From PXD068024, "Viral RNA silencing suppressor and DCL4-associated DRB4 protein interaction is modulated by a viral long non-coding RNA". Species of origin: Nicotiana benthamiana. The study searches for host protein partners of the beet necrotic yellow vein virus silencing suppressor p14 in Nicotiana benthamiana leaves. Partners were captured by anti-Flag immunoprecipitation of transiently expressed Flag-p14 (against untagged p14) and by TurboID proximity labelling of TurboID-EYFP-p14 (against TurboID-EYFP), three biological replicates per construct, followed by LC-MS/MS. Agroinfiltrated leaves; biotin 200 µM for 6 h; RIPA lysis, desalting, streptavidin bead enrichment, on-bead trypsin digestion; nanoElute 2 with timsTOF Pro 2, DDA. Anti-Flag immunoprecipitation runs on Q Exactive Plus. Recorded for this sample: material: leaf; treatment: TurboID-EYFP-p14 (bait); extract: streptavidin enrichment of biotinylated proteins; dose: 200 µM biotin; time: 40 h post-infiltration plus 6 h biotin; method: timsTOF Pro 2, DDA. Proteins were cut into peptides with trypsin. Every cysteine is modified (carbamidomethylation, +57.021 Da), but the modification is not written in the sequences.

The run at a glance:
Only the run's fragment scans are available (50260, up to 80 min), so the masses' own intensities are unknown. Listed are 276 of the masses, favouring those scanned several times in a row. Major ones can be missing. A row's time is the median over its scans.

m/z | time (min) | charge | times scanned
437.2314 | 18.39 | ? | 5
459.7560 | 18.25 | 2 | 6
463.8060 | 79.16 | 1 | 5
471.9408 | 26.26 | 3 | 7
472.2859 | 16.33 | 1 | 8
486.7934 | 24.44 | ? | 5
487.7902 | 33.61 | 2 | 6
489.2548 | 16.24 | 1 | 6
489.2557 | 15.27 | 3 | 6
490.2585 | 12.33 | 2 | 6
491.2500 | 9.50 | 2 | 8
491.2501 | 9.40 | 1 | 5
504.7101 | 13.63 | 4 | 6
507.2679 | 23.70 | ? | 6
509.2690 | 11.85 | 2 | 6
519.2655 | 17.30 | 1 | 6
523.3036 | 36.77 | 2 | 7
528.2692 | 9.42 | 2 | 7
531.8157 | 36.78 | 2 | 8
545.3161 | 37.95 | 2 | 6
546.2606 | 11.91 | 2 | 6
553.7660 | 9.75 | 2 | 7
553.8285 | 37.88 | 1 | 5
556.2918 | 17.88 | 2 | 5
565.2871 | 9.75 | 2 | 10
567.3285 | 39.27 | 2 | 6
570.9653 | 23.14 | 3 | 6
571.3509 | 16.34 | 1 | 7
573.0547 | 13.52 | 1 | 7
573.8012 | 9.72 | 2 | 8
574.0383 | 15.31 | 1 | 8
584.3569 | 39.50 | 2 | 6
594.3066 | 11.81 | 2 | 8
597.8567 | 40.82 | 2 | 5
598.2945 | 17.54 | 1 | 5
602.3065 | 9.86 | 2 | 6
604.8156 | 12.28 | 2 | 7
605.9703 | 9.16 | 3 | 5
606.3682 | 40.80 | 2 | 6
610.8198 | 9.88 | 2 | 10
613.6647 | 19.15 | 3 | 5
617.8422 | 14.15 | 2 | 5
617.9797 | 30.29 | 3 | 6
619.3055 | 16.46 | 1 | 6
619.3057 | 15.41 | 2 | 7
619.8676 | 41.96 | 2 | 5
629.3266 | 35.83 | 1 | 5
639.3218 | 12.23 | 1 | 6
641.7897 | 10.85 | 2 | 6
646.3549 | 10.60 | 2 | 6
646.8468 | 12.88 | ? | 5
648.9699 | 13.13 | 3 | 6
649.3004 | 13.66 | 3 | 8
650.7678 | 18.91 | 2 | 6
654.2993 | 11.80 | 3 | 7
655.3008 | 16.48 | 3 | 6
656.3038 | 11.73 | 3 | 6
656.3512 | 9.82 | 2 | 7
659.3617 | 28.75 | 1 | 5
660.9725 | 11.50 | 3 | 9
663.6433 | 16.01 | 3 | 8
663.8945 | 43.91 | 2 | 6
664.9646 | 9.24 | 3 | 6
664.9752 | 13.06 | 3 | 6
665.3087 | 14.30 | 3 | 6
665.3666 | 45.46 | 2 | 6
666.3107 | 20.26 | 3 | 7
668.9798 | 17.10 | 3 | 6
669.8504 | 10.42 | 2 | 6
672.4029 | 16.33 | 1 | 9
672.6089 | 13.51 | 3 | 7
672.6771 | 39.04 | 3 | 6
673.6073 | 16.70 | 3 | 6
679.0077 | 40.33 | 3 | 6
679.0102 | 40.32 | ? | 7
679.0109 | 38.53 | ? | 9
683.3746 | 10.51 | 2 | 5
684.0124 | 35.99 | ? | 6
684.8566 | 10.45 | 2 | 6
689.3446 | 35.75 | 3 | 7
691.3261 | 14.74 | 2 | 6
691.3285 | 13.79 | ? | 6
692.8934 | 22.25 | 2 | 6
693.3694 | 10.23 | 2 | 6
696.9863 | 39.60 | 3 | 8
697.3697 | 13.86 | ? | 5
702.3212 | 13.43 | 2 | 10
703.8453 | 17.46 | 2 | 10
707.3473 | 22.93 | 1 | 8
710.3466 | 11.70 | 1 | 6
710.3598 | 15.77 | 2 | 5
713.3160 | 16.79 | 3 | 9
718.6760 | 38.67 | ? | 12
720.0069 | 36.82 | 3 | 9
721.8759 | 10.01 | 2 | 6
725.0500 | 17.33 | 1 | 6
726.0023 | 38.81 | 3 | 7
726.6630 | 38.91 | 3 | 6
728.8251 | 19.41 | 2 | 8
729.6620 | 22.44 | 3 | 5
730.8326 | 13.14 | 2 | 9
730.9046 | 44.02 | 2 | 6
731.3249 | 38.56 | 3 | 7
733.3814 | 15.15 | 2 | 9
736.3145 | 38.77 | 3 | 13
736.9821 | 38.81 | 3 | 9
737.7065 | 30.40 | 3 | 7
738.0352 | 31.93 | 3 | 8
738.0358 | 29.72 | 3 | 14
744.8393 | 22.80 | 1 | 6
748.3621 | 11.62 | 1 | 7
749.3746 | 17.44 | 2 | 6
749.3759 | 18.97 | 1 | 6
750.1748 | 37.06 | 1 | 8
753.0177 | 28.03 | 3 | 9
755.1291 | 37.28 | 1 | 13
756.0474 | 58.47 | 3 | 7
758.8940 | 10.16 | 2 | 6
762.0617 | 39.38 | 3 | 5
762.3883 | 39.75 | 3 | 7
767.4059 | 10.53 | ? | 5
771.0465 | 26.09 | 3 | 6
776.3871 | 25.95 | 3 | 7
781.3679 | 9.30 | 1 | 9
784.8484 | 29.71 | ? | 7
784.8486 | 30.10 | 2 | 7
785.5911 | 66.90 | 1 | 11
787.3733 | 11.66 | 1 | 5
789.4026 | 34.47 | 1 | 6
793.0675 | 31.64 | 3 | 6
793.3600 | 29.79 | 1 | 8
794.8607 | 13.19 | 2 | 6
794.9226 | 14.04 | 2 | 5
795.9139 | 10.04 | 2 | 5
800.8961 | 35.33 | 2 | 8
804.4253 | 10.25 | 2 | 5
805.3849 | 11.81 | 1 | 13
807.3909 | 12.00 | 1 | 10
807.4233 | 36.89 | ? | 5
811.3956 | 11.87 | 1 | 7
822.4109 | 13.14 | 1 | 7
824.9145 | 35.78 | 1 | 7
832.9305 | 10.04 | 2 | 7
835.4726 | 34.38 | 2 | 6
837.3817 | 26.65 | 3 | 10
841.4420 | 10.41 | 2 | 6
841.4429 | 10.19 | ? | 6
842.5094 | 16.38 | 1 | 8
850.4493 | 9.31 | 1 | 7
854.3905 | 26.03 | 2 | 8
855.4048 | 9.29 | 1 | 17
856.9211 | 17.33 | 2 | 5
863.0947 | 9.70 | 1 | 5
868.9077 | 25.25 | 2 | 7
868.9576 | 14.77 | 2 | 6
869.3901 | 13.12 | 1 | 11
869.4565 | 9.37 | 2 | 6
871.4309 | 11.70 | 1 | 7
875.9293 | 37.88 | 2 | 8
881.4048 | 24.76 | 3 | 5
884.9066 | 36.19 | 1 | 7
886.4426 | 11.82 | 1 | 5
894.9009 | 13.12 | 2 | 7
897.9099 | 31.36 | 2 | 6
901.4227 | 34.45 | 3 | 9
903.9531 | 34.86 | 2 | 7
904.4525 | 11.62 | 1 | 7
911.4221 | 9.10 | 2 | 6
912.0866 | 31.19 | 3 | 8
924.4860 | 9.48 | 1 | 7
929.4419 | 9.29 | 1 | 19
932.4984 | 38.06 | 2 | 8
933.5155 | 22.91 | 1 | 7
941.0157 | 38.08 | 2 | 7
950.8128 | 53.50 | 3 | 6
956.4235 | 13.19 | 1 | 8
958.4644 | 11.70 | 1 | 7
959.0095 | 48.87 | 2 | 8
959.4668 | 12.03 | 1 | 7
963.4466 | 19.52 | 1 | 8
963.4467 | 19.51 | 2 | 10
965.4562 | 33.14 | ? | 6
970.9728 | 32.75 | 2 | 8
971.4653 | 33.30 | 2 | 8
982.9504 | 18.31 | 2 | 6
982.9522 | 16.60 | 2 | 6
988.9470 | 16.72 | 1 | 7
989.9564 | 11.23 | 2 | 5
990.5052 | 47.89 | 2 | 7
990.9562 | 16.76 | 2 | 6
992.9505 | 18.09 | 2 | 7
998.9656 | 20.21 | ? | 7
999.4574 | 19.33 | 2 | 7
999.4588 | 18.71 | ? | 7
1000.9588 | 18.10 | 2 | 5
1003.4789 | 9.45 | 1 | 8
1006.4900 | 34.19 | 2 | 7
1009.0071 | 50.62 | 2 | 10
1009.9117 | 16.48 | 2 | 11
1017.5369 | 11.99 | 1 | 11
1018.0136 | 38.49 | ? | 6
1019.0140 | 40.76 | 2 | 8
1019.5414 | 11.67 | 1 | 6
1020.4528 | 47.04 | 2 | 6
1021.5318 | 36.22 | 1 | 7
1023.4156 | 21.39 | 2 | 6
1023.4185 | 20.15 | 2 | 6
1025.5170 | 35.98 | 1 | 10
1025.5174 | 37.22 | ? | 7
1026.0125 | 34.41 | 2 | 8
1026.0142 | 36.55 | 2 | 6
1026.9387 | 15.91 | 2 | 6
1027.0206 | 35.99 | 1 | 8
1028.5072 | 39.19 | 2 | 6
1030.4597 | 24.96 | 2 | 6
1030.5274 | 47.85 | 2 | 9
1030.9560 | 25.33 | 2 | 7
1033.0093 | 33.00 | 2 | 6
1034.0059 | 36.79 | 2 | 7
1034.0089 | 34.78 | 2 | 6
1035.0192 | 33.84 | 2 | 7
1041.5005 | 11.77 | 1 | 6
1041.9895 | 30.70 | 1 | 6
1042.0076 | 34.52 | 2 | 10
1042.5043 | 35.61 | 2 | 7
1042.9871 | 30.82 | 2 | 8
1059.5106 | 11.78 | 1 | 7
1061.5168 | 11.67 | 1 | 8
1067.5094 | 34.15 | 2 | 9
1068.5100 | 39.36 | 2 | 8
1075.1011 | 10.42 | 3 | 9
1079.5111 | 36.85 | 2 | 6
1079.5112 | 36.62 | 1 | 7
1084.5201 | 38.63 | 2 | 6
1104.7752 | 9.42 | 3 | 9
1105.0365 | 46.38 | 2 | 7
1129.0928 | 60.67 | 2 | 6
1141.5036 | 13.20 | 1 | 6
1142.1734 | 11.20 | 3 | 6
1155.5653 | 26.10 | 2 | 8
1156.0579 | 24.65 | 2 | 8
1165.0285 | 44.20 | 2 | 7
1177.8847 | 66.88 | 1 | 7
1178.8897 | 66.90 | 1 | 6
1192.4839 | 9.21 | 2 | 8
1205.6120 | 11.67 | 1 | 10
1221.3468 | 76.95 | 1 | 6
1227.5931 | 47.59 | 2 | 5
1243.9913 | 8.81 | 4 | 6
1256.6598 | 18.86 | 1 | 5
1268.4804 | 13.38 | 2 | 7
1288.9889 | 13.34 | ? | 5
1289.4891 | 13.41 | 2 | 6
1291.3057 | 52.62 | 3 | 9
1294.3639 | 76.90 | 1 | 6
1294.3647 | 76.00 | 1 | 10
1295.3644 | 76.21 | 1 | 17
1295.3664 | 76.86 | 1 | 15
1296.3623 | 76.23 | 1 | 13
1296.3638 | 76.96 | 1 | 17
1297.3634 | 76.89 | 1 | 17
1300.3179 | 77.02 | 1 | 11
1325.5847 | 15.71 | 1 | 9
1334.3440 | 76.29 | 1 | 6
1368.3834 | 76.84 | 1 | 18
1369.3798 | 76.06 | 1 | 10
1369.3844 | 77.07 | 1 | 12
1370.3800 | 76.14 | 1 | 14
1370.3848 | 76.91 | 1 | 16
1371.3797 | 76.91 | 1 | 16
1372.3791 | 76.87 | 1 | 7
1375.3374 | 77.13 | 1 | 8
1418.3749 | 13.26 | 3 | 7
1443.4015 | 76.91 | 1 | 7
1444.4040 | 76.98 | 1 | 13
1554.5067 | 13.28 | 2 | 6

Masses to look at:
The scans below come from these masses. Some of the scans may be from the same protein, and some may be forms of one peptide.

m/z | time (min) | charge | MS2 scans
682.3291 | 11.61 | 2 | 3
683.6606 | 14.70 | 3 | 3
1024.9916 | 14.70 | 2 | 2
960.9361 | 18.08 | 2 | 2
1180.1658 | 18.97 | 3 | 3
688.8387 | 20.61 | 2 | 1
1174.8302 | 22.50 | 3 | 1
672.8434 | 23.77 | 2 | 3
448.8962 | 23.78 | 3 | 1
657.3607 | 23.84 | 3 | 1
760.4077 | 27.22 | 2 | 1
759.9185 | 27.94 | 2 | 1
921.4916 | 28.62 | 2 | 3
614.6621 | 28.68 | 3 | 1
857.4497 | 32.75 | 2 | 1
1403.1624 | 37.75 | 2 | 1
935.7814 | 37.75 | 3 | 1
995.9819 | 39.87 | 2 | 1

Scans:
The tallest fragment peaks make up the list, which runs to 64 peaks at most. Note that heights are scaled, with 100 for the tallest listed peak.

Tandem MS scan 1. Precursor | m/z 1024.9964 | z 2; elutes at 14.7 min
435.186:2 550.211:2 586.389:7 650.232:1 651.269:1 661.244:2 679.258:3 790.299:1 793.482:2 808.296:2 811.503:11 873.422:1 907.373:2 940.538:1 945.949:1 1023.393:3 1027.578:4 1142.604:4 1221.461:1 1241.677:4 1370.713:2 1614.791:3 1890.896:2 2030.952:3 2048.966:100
Best match: SAFEDEEVDSEPQPITKK (prob. 90%)
Source protein: Eukaryotic translation initiation factor 5B (LOC104236592, A0A1U7XD98, Nicotiana sylvestris)
Marked peaks: parent = 2048.966, y_7 = 811.503, y_5 = 586.389, y_10 = 1142.604, y_9 = 1027.578, y_11 = 1241.677, b_6 = 679.258, y_14 = 1614.791, y_16 = 1890.896, b_8 = 907.373, b_6-H2O = 661.244, b_7 = 808.296, b_4 = 435.186, y_7-H2O = 793.482, y_12 = 1370.713, b_5 = 550.211, y_8 = 940.538, b_7-H2O = 790.299, y_16++ = 945.949

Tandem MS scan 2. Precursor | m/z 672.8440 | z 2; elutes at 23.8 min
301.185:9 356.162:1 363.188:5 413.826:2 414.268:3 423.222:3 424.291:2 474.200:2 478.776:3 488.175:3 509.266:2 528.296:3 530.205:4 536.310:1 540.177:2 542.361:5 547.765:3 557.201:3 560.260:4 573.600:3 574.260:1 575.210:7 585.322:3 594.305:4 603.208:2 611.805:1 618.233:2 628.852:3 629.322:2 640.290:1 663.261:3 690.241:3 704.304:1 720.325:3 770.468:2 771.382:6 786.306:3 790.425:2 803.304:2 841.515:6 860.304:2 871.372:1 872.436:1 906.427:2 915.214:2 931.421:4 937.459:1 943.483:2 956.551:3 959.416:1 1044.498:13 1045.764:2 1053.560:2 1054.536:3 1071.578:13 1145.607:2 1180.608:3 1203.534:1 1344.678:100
Best match: SWDDADLKLPGK (prob. 99%)
Source protein: Eukaryotic translation initiation factor 5B (LOC104236592, A0A1U7XD98, Nicotiana sylvestris)
Marked peaks: parent = 1344.678, y_10 = 1071.578, b_9 = 1044.498, y_3 = 301.185, b_5 = 575.210, y_8 = 841.515, y_5 = 542.361, b_8 = 931.421, y_9++ = 478.776, b_5-H2O = 557.201, int(WDDA) = 488.175, y_9 = 956.551, b_6 = 690.241, y_4 = 414.268, y_10-NH3 = 1054.536, y_7 = 770.468, y_10-H2O = 1053.560, y_11++ = 629.322

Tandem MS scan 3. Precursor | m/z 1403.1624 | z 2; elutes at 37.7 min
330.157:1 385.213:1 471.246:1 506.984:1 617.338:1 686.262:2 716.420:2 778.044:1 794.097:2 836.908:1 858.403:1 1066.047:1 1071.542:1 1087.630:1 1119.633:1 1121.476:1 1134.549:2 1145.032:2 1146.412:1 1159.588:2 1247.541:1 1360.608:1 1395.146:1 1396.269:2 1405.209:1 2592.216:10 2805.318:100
Best match: NVPIDDDEYSVGTELSEEPVVLEEK (prob. 60%) or something unlisted (prob. 40%)
Source protein: Eukaryotic translation initiation factor 5B (LOC104236592, A0A1U7XD98, Nicotiana sylvestris), if the peptide is right
Marked peaks: parent = 2805.318, y_23 = 2592.216, y_6 = 716.420, b_11 = 1247.541, y_9 = 1071.542

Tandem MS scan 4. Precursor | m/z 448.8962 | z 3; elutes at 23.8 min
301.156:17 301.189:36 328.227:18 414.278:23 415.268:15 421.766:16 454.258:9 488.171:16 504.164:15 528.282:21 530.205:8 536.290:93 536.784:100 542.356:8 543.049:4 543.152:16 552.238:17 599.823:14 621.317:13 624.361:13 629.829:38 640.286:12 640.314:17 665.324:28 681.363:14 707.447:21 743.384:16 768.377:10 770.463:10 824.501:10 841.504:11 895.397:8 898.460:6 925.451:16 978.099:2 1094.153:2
Same neutral mass as scan 2, at another charge and at about the same time. Recurring here: that scan's y_3, y_4, y_5, y_7 and y_8.
Best match: SWDDADLKLPGK (prob. 99%)
Source protein: Eukaryotic translation initiation factor 5B (LOC104236592, A0A1U7XD98, Nicotiana sylvestris)
Marked peaks: y_10++ = 536.290, y_3 = 301.189, y_4 = 414.278, y_6++ = 328.227, int(WDDA) = 488.171, b_4 = 504.164, y_8 = 841.504, y_7 = 770.463, y_8-NH3 = 824.501, y_5 = 542.356

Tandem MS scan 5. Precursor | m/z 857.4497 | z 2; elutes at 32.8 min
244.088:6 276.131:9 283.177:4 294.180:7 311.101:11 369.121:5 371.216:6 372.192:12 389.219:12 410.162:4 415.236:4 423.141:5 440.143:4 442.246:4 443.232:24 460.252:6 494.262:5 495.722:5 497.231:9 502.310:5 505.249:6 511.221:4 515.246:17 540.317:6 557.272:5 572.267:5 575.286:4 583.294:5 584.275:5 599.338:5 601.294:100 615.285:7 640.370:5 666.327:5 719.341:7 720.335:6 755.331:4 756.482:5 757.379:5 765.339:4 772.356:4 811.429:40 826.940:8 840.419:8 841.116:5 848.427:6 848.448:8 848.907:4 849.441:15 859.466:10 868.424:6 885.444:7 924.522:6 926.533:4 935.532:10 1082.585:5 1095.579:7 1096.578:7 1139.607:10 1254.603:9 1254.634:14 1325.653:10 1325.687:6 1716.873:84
Best match: QFLAN[Deamidated]GGTLPLPGGENK (prob. 99%)
Source protein: Eukaryotic translation initiation factor 5B (LOC104236592, A0A1U7XD98, Nicotiana sylvestris)
Marked peaks: y_6 = 601.294, y_8 = 811.429, b_4-NH3 = 443.232, y_13 = 1254.634, b_3-NH3 = 372.192, b_3 = 389.219, y_12 = 1139.607, y_14 = 1325.653, b_2 = 276.131, parent-H2O++ = 848.448, b_9-H2O = 885.444, b_6-NH3 = 615.285, b_11-NH3 = 1096.578, b_11-H2O = 1095.579, b_4 = 460.252, y_9 = 924.522, y_6-NH3 = 584.275, b_5-H2O = 557.272, y_6-H2O = 583.294, y_11 = 1082.585, b_5 = 575.286, b_8-H2O = 772.356, b_4-H2O = 442.246

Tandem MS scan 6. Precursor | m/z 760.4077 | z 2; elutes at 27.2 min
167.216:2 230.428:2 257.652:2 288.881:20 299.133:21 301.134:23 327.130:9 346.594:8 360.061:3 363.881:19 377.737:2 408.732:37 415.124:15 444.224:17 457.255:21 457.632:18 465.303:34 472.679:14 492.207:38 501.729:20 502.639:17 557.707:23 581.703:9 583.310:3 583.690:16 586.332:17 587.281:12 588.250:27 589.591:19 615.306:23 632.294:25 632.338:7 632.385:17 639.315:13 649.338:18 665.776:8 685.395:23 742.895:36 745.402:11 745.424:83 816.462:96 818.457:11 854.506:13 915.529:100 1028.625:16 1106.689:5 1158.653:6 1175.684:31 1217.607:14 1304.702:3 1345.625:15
Best match: NTEFIVALN[Deamidated]KVDR (prob. 85%) or something unlisted (prob. 15%)
Source protein: Eukaryotic translation initiation factor 5B (LOC104236592, A0A1U7XD98, Nicotiana sylvestris)
Marked peaks: y_8 = 915.529, y_7 = 816.462, y_6 = 745.424, b_4 = 492.207, y_7++ = 408.732, y_10 = 1175.684, y_5-NH3 = 615.306, y_9 = 1028.625, b_5-H2O = 587.281, b_3-H2O = 327.130, y_5 = 632.338, y_10-NH3 = 1158.653

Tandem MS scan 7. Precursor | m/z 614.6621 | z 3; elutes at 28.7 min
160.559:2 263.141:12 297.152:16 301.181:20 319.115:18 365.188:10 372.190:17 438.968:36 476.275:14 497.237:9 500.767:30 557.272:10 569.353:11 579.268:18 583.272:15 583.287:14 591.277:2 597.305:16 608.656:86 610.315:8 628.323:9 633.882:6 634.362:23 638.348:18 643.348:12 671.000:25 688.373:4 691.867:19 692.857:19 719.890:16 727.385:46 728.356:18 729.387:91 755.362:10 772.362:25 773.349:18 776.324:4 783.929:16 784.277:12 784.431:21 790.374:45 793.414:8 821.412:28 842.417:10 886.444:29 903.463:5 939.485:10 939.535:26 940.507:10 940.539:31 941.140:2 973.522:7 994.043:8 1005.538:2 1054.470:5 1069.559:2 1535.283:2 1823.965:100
Best match: QFLAN[Deamidated]GGTLPLPGGENKK (prob. 90%)
Source protein: Eukaryotic translation initiation factor 5B (LOC104236592, A0A1U7XD98, Nicotiana sylvestris)
Marked peaks: y_7 = 729.387, parent-H2O+++ = 608.656, y_15++ = 727.385, b_8 = 790.374, b_9-NH3 = 886.444, y_9 = 939.535, b_8-H2O = 772.362, y_13++ = 634.362, y_16++ isotope = 784.431, y_14++ = 691.867, b_8-NH3 = 773.349, b_3-NH3 = 372.190, y_16++ = 783.929, int(PGGENK) = 583.287, b_5-H2O = 557.272, b_9 = 903.463

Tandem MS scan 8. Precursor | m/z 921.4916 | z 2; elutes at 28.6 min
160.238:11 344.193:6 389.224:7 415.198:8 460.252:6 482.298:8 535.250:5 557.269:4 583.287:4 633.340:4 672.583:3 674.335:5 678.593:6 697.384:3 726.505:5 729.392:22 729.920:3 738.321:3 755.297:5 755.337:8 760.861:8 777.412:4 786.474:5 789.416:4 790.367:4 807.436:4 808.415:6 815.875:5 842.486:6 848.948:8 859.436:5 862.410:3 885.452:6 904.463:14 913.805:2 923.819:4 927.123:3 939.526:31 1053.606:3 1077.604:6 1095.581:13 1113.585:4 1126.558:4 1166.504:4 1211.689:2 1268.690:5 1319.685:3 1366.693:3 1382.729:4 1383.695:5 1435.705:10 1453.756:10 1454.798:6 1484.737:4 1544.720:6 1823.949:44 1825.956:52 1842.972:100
Best match: no peptide assigned

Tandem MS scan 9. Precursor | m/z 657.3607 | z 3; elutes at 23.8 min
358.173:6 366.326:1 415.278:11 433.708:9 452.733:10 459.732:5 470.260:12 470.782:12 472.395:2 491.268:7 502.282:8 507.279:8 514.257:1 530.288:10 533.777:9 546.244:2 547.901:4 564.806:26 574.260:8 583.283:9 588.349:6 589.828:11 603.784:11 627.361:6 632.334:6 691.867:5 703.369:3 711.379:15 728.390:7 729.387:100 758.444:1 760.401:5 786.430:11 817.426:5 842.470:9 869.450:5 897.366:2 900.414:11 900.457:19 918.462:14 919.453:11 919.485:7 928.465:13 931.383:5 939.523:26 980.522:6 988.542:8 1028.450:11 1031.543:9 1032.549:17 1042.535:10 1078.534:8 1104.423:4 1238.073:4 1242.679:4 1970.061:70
Against scan 7, the neutral mass is about 128.10 Da heavier. Recurring here: scan 7's y_7, y_9 and y_14++. Moved by the same mass: scan 7's b_8 to 918.462 (b_9 here), b_9 to 1031.543 (b_10 here).
Best match: KQFLAN[Deamidated]GGTLPLPGGENKK (prob. 98%)
Source protein: Eukaryotic translation initiation factor 5B (LOC104236592, A0A1U7XD98, Nicotiana sylvestris)
Marked peaks: y_7 = 729.387, parent = 1970.061, b_11++ = 564.806, y_9 = 939.523, b_9-H2O = 900.457, y_7-H2O = 711.379, b_9 = 918.462, y_9++ = 470.260, b_10 = 1031.543, int(PGGENK) = 583.283, y_8 = 842.470, b_10-H2O++ = 507.279, y_6 = 632.334, b_5 = 588.349, b_7 = 760.401, b_8 = 817.426, b_9++ = 459.732, y_14++ = 691.867, b_6 = 703.369

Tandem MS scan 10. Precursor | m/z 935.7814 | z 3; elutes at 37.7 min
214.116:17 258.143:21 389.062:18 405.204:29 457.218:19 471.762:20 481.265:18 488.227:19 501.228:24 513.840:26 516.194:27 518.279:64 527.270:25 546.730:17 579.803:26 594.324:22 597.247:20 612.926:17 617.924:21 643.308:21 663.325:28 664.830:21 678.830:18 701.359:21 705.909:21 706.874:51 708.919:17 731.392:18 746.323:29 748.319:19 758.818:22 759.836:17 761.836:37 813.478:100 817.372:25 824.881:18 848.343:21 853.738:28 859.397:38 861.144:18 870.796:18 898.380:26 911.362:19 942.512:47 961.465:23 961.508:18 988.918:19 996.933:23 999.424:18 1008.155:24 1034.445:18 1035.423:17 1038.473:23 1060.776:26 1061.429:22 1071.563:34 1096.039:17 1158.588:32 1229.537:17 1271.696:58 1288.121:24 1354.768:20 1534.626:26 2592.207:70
Best match: NVPIDDDEYSVGTELSEEPVVLEEK (prob. 90%)
Source protein: Eukaryotic translation initiation factor 5B (LOC104236592, A0A1U7XD98, Nicotiana sylvestris)
Marked peaks: y_7 = 813.478, y_23 = 2592.207, y_4 = 518.279, y_11 = 1271.696, y_8 = 942.512, y_9 = 1071.563, y_10 = 1158.588, y_3 = 405.204, b_14 = 1534.626, y_10++ = 579.803, b_8 = 898.380, y_9-H2O++ = 527.270, b_9 = 1061.429, y_2-H2O = 258.143, y_8++ = 471.762, b_11-H2O = 1229.537, b_2 = 214.116

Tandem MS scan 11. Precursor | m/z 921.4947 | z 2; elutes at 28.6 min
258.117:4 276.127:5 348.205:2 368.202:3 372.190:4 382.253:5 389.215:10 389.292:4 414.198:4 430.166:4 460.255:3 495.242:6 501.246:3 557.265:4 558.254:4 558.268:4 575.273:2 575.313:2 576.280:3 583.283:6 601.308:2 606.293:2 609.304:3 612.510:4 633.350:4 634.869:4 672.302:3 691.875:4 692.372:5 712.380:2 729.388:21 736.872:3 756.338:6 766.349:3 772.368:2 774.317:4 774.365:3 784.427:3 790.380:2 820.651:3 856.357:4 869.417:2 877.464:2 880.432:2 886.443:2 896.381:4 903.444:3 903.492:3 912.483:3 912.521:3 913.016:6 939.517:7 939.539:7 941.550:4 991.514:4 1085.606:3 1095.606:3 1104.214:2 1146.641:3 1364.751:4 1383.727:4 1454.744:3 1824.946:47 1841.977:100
Same neutral mass as scan 7, at another charge and at about the same time. Recurring here: that scan's b_8, b_9, y_7, y_9 and y_14++.
Best match: QFLAN[Deamidated]GGTLPLPGGENKK (prob. 85%) or something unlisted (prob. 15%)
Source protein: Eukaryotic translation initiation factor 5B (LOC104236592, A0A1U7XD98, Nicotiana sylvestris)
Marked peaks: parent = 1841.977, y_7 = 729.388, b_3 = 389.215, y_9 = 939.517, y_14++ isotope = 692.372, b_5-NH3 = 558.254, b_5-H2O = 557.265, b_3-NH3 = 372.190, y_14++ = 691.875, b_7-NH3 = 672.302, b_9 = 903.444, parent-H2O++ = 912.483, b_4 = 460.255, y_5 = 575.313, b_8-H2O = 772.368, b_8 = 790.380, b_5 = 575.273, b_9-NH3 = 886.443

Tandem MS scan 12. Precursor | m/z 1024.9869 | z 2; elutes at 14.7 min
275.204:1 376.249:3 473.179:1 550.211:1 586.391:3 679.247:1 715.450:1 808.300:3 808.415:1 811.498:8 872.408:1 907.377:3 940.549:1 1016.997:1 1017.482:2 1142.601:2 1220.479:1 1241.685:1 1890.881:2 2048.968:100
The same precursor as scan 1 and at about the same time. Recurring here: that scan's b_7, b_8, y_5, y_7, y_8, y_10, y_11 and y_16.
Best match: SAFEDEEVDSEPQPITKK (prob. 99%)
Source protein: Eukaryotic translation initiation factor 5B (LOC104236592, A0A1U7XD98, Nicotiana sylvestris)
Marked peaks: y_7 = 811.498, y_5 = 586.391, b_8 = 907.377, y_3 = 376.249, b_7 = 808.300, y_10 = 1142.601, y_16 = 1890.881, y_2 = 275.204, y_8 = 940.549, b_5 = 550.211, b_11-H2O = 1220.479, y_15++ = 872.408, b_6 = 679.247, y_11 = 1241.685

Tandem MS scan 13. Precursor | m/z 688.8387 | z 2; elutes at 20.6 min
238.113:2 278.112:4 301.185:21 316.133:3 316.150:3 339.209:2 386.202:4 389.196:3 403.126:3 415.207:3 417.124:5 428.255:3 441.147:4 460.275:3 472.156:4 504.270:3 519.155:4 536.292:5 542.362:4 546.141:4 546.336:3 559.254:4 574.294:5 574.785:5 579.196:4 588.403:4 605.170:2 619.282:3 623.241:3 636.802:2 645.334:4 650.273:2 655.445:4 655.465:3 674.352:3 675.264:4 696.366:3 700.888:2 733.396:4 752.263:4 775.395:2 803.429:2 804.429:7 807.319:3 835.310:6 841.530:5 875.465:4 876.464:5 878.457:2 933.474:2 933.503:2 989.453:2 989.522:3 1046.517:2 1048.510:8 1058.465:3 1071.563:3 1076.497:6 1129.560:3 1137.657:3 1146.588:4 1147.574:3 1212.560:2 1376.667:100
Relative to scan 2, this peptide measures about 31.99 Da heavier. Recurring here: that scan's y_3, y_5, y_8 and y_10. Shifted by that mass: scan 2's b_9 to 1076.497.
Best match: SW[Dioxidation]DDADLKLPGK (prob. 90%)
Source protein: Eukaryotic translation initiation factor 5B (LOC104236592, A0A1U7XD98, Nicotiana sylvestris)
Marked peaks: parent = 1376.667, y_3 = 301.185, b_7 = 835.310, b_9 = 1076.497, y_10++ = 536.292, y_8 = 841.530, int(DDAD) = 417.124, y_11++ = 645.334, a_2 = 278.112, y_5 = 542.362, y_6 = 655.445, b_3-H2O = 403.126, a_7 = 807.319, y_10 = 1071.563, b_9-H2O = 1058.465, y_11-NH3++ = 636.802, b_11-H2O = 1212.560

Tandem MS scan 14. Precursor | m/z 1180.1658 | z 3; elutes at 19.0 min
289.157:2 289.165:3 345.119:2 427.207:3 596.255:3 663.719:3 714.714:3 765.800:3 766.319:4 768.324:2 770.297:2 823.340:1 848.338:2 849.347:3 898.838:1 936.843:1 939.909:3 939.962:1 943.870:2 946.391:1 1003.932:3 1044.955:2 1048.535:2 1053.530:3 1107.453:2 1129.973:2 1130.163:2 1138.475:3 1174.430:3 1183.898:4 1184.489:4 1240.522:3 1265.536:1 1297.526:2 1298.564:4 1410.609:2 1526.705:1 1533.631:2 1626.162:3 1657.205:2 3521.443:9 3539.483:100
Best match: GAVSM[Oxidation]NEDDVREDVEPEQASTGFNPEEADDNR (prob. 60%) or something unlisted (prob. 40%)
Source protein: a variant or close relative of Eukaryotic translation initiation factor 5B (LOC104236592, A0A1U7XD98, Nicotiana sylvestris), if the peptide is right
Marked peaks: y_2 = 289.165, b_21++ = 1138.475, b_23++ = 1240.522, b_21-NH3++ = 1129.973, b_24++ = 1297.526, b_26++ = 1410.609, y_7 = 848.338, b_14 = 1533.631, b_15-NH3++ = 823.340

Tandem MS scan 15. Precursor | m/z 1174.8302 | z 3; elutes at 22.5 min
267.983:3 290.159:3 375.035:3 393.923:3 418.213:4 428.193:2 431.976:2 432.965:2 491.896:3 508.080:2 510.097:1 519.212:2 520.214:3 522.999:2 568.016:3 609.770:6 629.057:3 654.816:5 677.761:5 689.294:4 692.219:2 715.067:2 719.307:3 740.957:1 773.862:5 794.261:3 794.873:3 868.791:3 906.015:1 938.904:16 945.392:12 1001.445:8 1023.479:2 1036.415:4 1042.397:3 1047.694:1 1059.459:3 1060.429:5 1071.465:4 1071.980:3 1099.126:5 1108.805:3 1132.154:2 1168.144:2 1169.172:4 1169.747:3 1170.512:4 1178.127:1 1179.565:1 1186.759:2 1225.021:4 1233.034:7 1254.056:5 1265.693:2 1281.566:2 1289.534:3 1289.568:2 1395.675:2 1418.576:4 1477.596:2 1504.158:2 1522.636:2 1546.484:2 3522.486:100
Best match: GAVSMNEDDVREDVEPEQASTGFNPEEADDNR (prob. 60%) or something unlisted (prob. 40%)
Source protein: a variant or close relative of Eukaryotic translation initiation factor 5B (LOC104236592, A0A1U7XD98, Nicotiana sylvestris), if the peptide is right
Marked peaks: parent = 3522.486, y_17++ = 938.904, y_8 = 945.392, y_29+++ = 1099.126, b_13 = 1418.576, b_7 = 689.294, b_20-NH3++ = 1071.465, parent-NH3+++ = 1169.172, y_6 = 719.307, y_9-NH3 = 1042.397, b_5-H2O = 428.193, b_24++ = 1289.568, y_14 = 1522.636, y_30+++ = 1132.154, y_4 = 519.212

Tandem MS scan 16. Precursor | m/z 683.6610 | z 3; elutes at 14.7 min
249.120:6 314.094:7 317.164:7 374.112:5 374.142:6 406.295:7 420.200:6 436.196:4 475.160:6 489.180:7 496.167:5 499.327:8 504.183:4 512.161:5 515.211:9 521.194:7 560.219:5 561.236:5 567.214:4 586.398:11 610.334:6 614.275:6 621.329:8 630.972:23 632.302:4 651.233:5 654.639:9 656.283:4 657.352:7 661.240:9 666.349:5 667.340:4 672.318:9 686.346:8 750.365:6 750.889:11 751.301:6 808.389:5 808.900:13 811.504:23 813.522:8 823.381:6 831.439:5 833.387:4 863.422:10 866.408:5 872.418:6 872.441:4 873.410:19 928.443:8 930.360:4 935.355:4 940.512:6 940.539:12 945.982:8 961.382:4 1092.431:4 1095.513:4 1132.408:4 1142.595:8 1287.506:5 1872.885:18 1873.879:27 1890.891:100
Same neutral mass as scan 12, at another charge and at about the same time. Recurring here: that scan's y_5, y_7, y_8, y_10, y_15++ and y_16.
Best match: SAFEDEEVDSEPQPITKK (prob. 90%)
Source protein: Eukaryotic translation initiation factor 5B (LOC104236592, A0A1U7XD98, Nicotiana sylvestris)
Marked peaks: y_16 = 1890.891, y_16-NH3 = 1873.879, y_7 = 811.504, y_16+++ = 630.972, y_16-H2O = 1872.885, y_8 = 940.539, y_5 = 586.398, y_15-H2O++ = 863.422, b_6-H2O = 661.240, y_10 = 1142.595, y_11++ = 621.329, y_15++ = 872.418

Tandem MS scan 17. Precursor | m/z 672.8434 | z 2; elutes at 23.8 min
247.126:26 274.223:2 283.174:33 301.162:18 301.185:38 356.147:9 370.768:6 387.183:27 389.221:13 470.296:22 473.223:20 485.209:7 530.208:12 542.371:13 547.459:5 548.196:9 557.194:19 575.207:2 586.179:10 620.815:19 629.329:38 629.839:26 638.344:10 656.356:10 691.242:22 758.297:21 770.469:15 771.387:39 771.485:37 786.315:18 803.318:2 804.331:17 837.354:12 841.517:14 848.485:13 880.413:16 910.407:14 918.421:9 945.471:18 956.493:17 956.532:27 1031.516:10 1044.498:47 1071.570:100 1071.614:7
Same precursor as scan 2 and at about the same time. The peaks in common include scan 2's b_9, y_3, y_5, y_7, y_8, y_9, y_10 and y_11++.
Best match: SWDDADLKLPGK (prob. 99%)
Source protein: Eukaryotic translation initiation factor 5B (LOC104236592, A0A1U7XD98, Nicotiana sylvestris)
Marked peaks: y_10 = 1071.570, b_9 = 1044.498, y_11++ = 629.329, y_3 = 301.185, y_3-H2O = 283.174, y_9 = 956.532, int(DLKL) = 470.296, b_5-H2O = 557.194, y_11-NH3++ = 620.815, y_7 = 770.469, y_8 = 841.517, y_5 = 542.371, b_5 = 575.207, b_7 = 803.318

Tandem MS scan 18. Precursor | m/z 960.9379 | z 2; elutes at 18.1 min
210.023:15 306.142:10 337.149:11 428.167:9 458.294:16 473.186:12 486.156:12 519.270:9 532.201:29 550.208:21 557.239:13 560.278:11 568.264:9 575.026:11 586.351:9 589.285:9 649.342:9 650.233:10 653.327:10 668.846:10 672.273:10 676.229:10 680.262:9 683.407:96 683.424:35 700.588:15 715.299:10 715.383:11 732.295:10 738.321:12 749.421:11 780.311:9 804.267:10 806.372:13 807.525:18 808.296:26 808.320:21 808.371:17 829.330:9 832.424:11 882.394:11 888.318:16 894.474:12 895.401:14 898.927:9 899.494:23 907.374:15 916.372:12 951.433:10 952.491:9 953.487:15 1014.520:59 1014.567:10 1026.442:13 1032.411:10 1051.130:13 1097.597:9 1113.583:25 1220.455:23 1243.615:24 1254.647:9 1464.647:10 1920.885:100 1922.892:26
Relative to scan 12, this peptide measures about 128.10 Da lighter. Shared peaks include that scan's b_5, b_7 and b_8. Shifted by that mass, divided by the ion's charge: scan 12's y_5 to 458.294 (y_4 here), y_7 to 683.407 (y_6 here), y_10 to 1014.520 (y_9 here), y_11 to 1113.583 (y_10 here), y_15++ to 808.371 (y_14++ here).
Best match: SAFEDEEVDSEPQPITK (prob. 99%)
Source protein: Eukaryotic translation initiation factor 5B (LOC104236592, A0A1U7XD98, Nicotiana sylvestris)
Marked peaks: y_6 = 683.407, y_9 = 1014.520, b_5-H2O = 532.201, b_7 = 808.296, y_10 = 1113.583, y_8 = 899.494, b_11-H2O = 1220.455, b_5 = 550.208, y_14++ = 808.371, y_4 = 458.294, b_8 = 907.374, int(DEEV) = 473.186, b_3 = 306.142, y_5 = 586.351

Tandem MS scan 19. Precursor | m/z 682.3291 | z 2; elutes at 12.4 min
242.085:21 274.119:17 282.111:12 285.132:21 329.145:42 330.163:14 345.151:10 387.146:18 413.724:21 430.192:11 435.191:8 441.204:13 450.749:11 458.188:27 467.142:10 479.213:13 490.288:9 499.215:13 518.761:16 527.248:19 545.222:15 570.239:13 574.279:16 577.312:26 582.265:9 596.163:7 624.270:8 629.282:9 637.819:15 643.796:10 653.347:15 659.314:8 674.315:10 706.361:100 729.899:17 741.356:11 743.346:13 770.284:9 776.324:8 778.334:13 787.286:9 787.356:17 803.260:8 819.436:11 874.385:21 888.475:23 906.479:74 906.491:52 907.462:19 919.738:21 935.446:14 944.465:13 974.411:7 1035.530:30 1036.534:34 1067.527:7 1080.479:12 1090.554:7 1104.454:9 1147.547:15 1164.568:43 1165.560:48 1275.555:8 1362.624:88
Best match: AQEESLESTEIK (prob. 99%)
Source protein: a variant or close relative of Eukaryotic translation initiation factor 5B (LOC104236592, A0A1U7XD98, Nicotiana sylvestris)
Marked peaks: y_6 = 706.361, y_8 = 906.479, y_10 = 1164.568, b_3 = 329.145, y_9 isotope = 1036.534, y_9 = 1035.530, b_4 = 458.188, y_5 = 577.312, y_8-H2O = 888.475, b_8 = 874.385, b_7 = 787.356, y_10-NH3++ = 574.279, y_10-NH3 = 1147.547, y_11-H2O++ = 637.819, b_5 = 545.222, y_7 = 819.436, a_4 = 430.192, y_4 = 490.288, b_10 = 1104.454

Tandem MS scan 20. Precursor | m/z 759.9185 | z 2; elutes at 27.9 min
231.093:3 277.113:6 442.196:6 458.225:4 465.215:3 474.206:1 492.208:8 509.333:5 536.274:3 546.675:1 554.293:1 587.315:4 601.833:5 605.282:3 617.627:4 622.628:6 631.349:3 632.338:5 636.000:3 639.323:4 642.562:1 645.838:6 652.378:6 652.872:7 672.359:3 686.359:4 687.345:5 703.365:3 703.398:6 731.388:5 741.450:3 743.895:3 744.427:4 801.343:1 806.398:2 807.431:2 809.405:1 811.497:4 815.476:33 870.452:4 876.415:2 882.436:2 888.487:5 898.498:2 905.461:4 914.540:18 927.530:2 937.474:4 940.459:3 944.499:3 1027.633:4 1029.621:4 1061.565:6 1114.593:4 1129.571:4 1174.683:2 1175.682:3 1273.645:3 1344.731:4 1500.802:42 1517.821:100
Relative to scan 6, the neutral mass is about 0.98 Da lighter. The peaks in common include that scan's b_4. Shifted by that mass: that scan's y_5 to 631.349, y_7 to 815.476, y_8 to 914.540, y_9 to 1027.633, y_10 to 1174.683.
Best match: NTEFIVALNKVDR (prob. 99%)
Source protein: Eukaryotic translation initiation factor 5B (LOC104236592, A0A1U7XD98, Nicotiana sylvestris)
Marked peaks: y_7 = 815.476, y_8 = 914.540, b_4 = 492.208, y_11++ = 652.378, b_6-NH3 = 687.345, b_8 = 888.487, b_6-H2O = 686.359, y_6 = 744.427, y_9 = 1027.633, b_12 = 1344.731, y_5 = 631.349, y_10 isotope = 1175.682, b_5 = 605.282, y_10 = 1174.683, b_4-H2O = 474.206

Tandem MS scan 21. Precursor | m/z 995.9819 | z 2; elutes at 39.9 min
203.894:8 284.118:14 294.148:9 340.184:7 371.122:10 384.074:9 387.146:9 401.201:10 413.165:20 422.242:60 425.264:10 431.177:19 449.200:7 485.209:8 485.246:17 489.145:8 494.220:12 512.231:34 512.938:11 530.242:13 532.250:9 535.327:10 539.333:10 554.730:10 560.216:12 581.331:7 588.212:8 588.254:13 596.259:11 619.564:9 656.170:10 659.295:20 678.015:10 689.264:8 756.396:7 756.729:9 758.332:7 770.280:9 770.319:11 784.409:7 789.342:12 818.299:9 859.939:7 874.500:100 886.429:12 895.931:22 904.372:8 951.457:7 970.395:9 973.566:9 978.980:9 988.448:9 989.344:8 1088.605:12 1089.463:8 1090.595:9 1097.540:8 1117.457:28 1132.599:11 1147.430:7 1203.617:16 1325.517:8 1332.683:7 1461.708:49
Best match: EAETVEEDDVPELIFAGK (prob. 99%)
Source protein: Eukaryotic translation initiation factor 5B (LOC104236592, A0A1U7XD98, Nicotiana sylvestris)
Marked peaks: y_8 = 874.500, y_4 = 422.242, y_13 = 1461.708, b_5-H2O = 512.231, b_10 = 1117.457, y_16++ = 895.931, b_4-H2O = 413.165, b_6 = 659.295, b_4 = 431.177, y_11 = 1203.617, b_5 = 530.242, y_10 = 1088.605, b_7-H2O = 770.319, int(AETV) = 401.201, y_5 = 535.327, y_9 = 973.566, b_12-H2O = 1325.517, a_10 = 1089.463, int(EEDD) = 489.145, int(PEL) = 340.184, y_12 = 1332.683

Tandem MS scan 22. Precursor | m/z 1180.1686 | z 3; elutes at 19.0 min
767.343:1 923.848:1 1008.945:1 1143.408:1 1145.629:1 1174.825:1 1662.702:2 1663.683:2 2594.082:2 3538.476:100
Best match: GAVSM[Oxidation]NEDDVREDVEPEQASTGFNPEEADDNR (prob. 60%) or something unlisted (prob. 40%)
Source protein: a variant or close relative of Eukaryotic translation initiation factor 5B (LOC104236592, A0A1U7XD98, Nicotiana sylvestris), if the peptide is right
Marked peaks: parent = 3538.476, b_15 = 1662.702, b_24 = 2594.082, b_14++ = 767.343, b_18++ = 1008.945

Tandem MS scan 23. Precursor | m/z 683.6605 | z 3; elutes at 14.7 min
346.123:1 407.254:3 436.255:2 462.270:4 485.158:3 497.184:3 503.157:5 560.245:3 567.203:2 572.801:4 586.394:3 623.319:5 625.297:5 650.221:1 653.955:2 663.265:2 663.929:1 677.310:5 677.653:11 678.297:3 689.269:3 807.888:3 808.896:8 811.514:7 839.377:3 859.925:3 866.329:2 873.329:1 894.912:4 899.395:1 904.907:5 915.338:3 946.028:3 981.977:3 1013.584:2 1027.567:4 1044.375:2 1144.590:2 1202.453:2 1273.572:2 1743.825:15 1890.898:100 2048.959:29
Same neutral mass as scan 12, in a different charge state and at about the same time. The peaks in common include scan 12's y_5, y_7 and y_16.
Best match: SAFEDEEVDSEPQPITKK (prob. 90%)
Source protein: Eukaryotic translation initiation factor 5B (LOC104236592, A0A1U7XD98, Nicotiana sylvestris)
Marked peaks: y_16 = 1890.898, parent = 2048.959, y_15 = 1743.825, parent-H2O+++ = 677.653, y_7 = 811.514, y_9 = 1027.567, y_8-NH3++ = 462.270, y_5 = 586.394, y_14++ = 807.888, int(PQPI) = 436.255

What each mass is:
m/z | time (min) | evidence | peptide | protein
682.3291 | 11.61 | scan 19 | AQEESLESTEIK | a variant or close relative of Eukaryotic translation initiation factor 5B (A0A1U7XD98)
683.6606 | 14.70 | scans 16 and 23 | SAFEDEEVDSEPQPITKK | Eukaryotic translation initiation factor 5B (A0A1U7XD98)
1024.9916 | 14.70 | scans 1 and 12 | SAFEDEEVDSEPQPITKK | Eukaryotic translation initiation factor 5B (A0A1U7XD98)
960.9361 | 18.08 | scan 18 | SAFEDEEVDSEPQPITK | Eukaryotic translation initiation factor 5B (A0A1U7XD98)
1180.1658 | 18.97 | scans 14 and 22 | GAVSM[Oxidation]NEDDVREDVEPEQASTGFNPEEADDNR (uncertain) | a variant or close relative of Eukaryotic translation initiation factor 5B (A0A1U7XD98), if the peptide is right
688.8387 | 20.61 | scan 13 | SW[Dioxidation]DDADLKLPGK | Eukaryotic translation initiation factor 5B (A0A1U7XD98)
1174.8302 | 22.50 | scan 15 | GAVSMNEDDVREDVEPEQASTGFNPEEADDNR (uncertain) | a variant or close relative of Eukaryotic translation initiation factor 5B (A0A1U7XD98), if the peptide is right
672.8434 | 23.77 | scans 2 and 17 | SWDDADLKLPGK | Eukaryotic translation initiation factor 5B (A0A1U7XD98)
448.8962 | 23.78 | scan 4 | SWDDADLKLPGK | Eukaryotic translation initiation factor 5B (A0A1U7XD98)
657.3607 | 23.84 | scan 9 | KQFLAN[Deamidated]GGTLPLPGGENKK | Eukaryotic translation initiation factor 5B (A0A1U7XD98)
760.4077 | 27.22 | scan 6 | NTEFIVALN[Deamidated]KVDR | Eukaryotic translation initiation factor 5B (A0A1U7XD98)
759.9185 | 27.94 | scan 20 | NTEFIVALNKVDR | Eukaryotic translation initiation factor 5B (A0A1U7XD98)
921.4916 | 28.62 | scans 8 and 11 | QFLAN[Deamidated]GGTLPLPGGENKK | Eukaryotic translation initiation factor 5B (A0A1U7XD98)
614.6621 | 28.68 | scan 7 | QFLAN[Deamidated]GGTLPLPGGENKK | Eukaryotic translation initiation factor 5B (A0A1U7XD98)
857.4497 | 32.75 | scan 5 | QFLAN[Deamidated]GGTLPLPGGENK | Eukaryotic translation initiation factor 5B (A0A1U7XD98)
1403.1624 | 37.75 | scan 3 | NVPIDDDEYSVGTELSEEPVVLEEK (uncertain) | Eukaryotic translation initiation factor 5B (A0A1U7XD98), if the peptide is right
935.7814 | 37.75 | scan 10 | NVPIDDDEYSVGTELSEEPVVLEEK | Eukaryotic translation initiation factor 5B (A0A1U7XD98)
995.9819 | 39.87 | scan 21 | EAETVEEDDVPELIFAGK | Eukaryotic translation initiation factor 5B (A0A1U7XD98)

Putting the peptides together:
- Scans 1, 2, 4, 5, 6, 7, 9, 10, 11, 12, 13, 16, 17, 18, 19, 20, 21 and 23: 10 peptides of Eukaryotic translation initiation factor 5B (LOC104236592, A0A1U7XD98, Nicotiana sylvestris) or of its close relatives. Scans 3, 14, 15 and 22 may belong here too.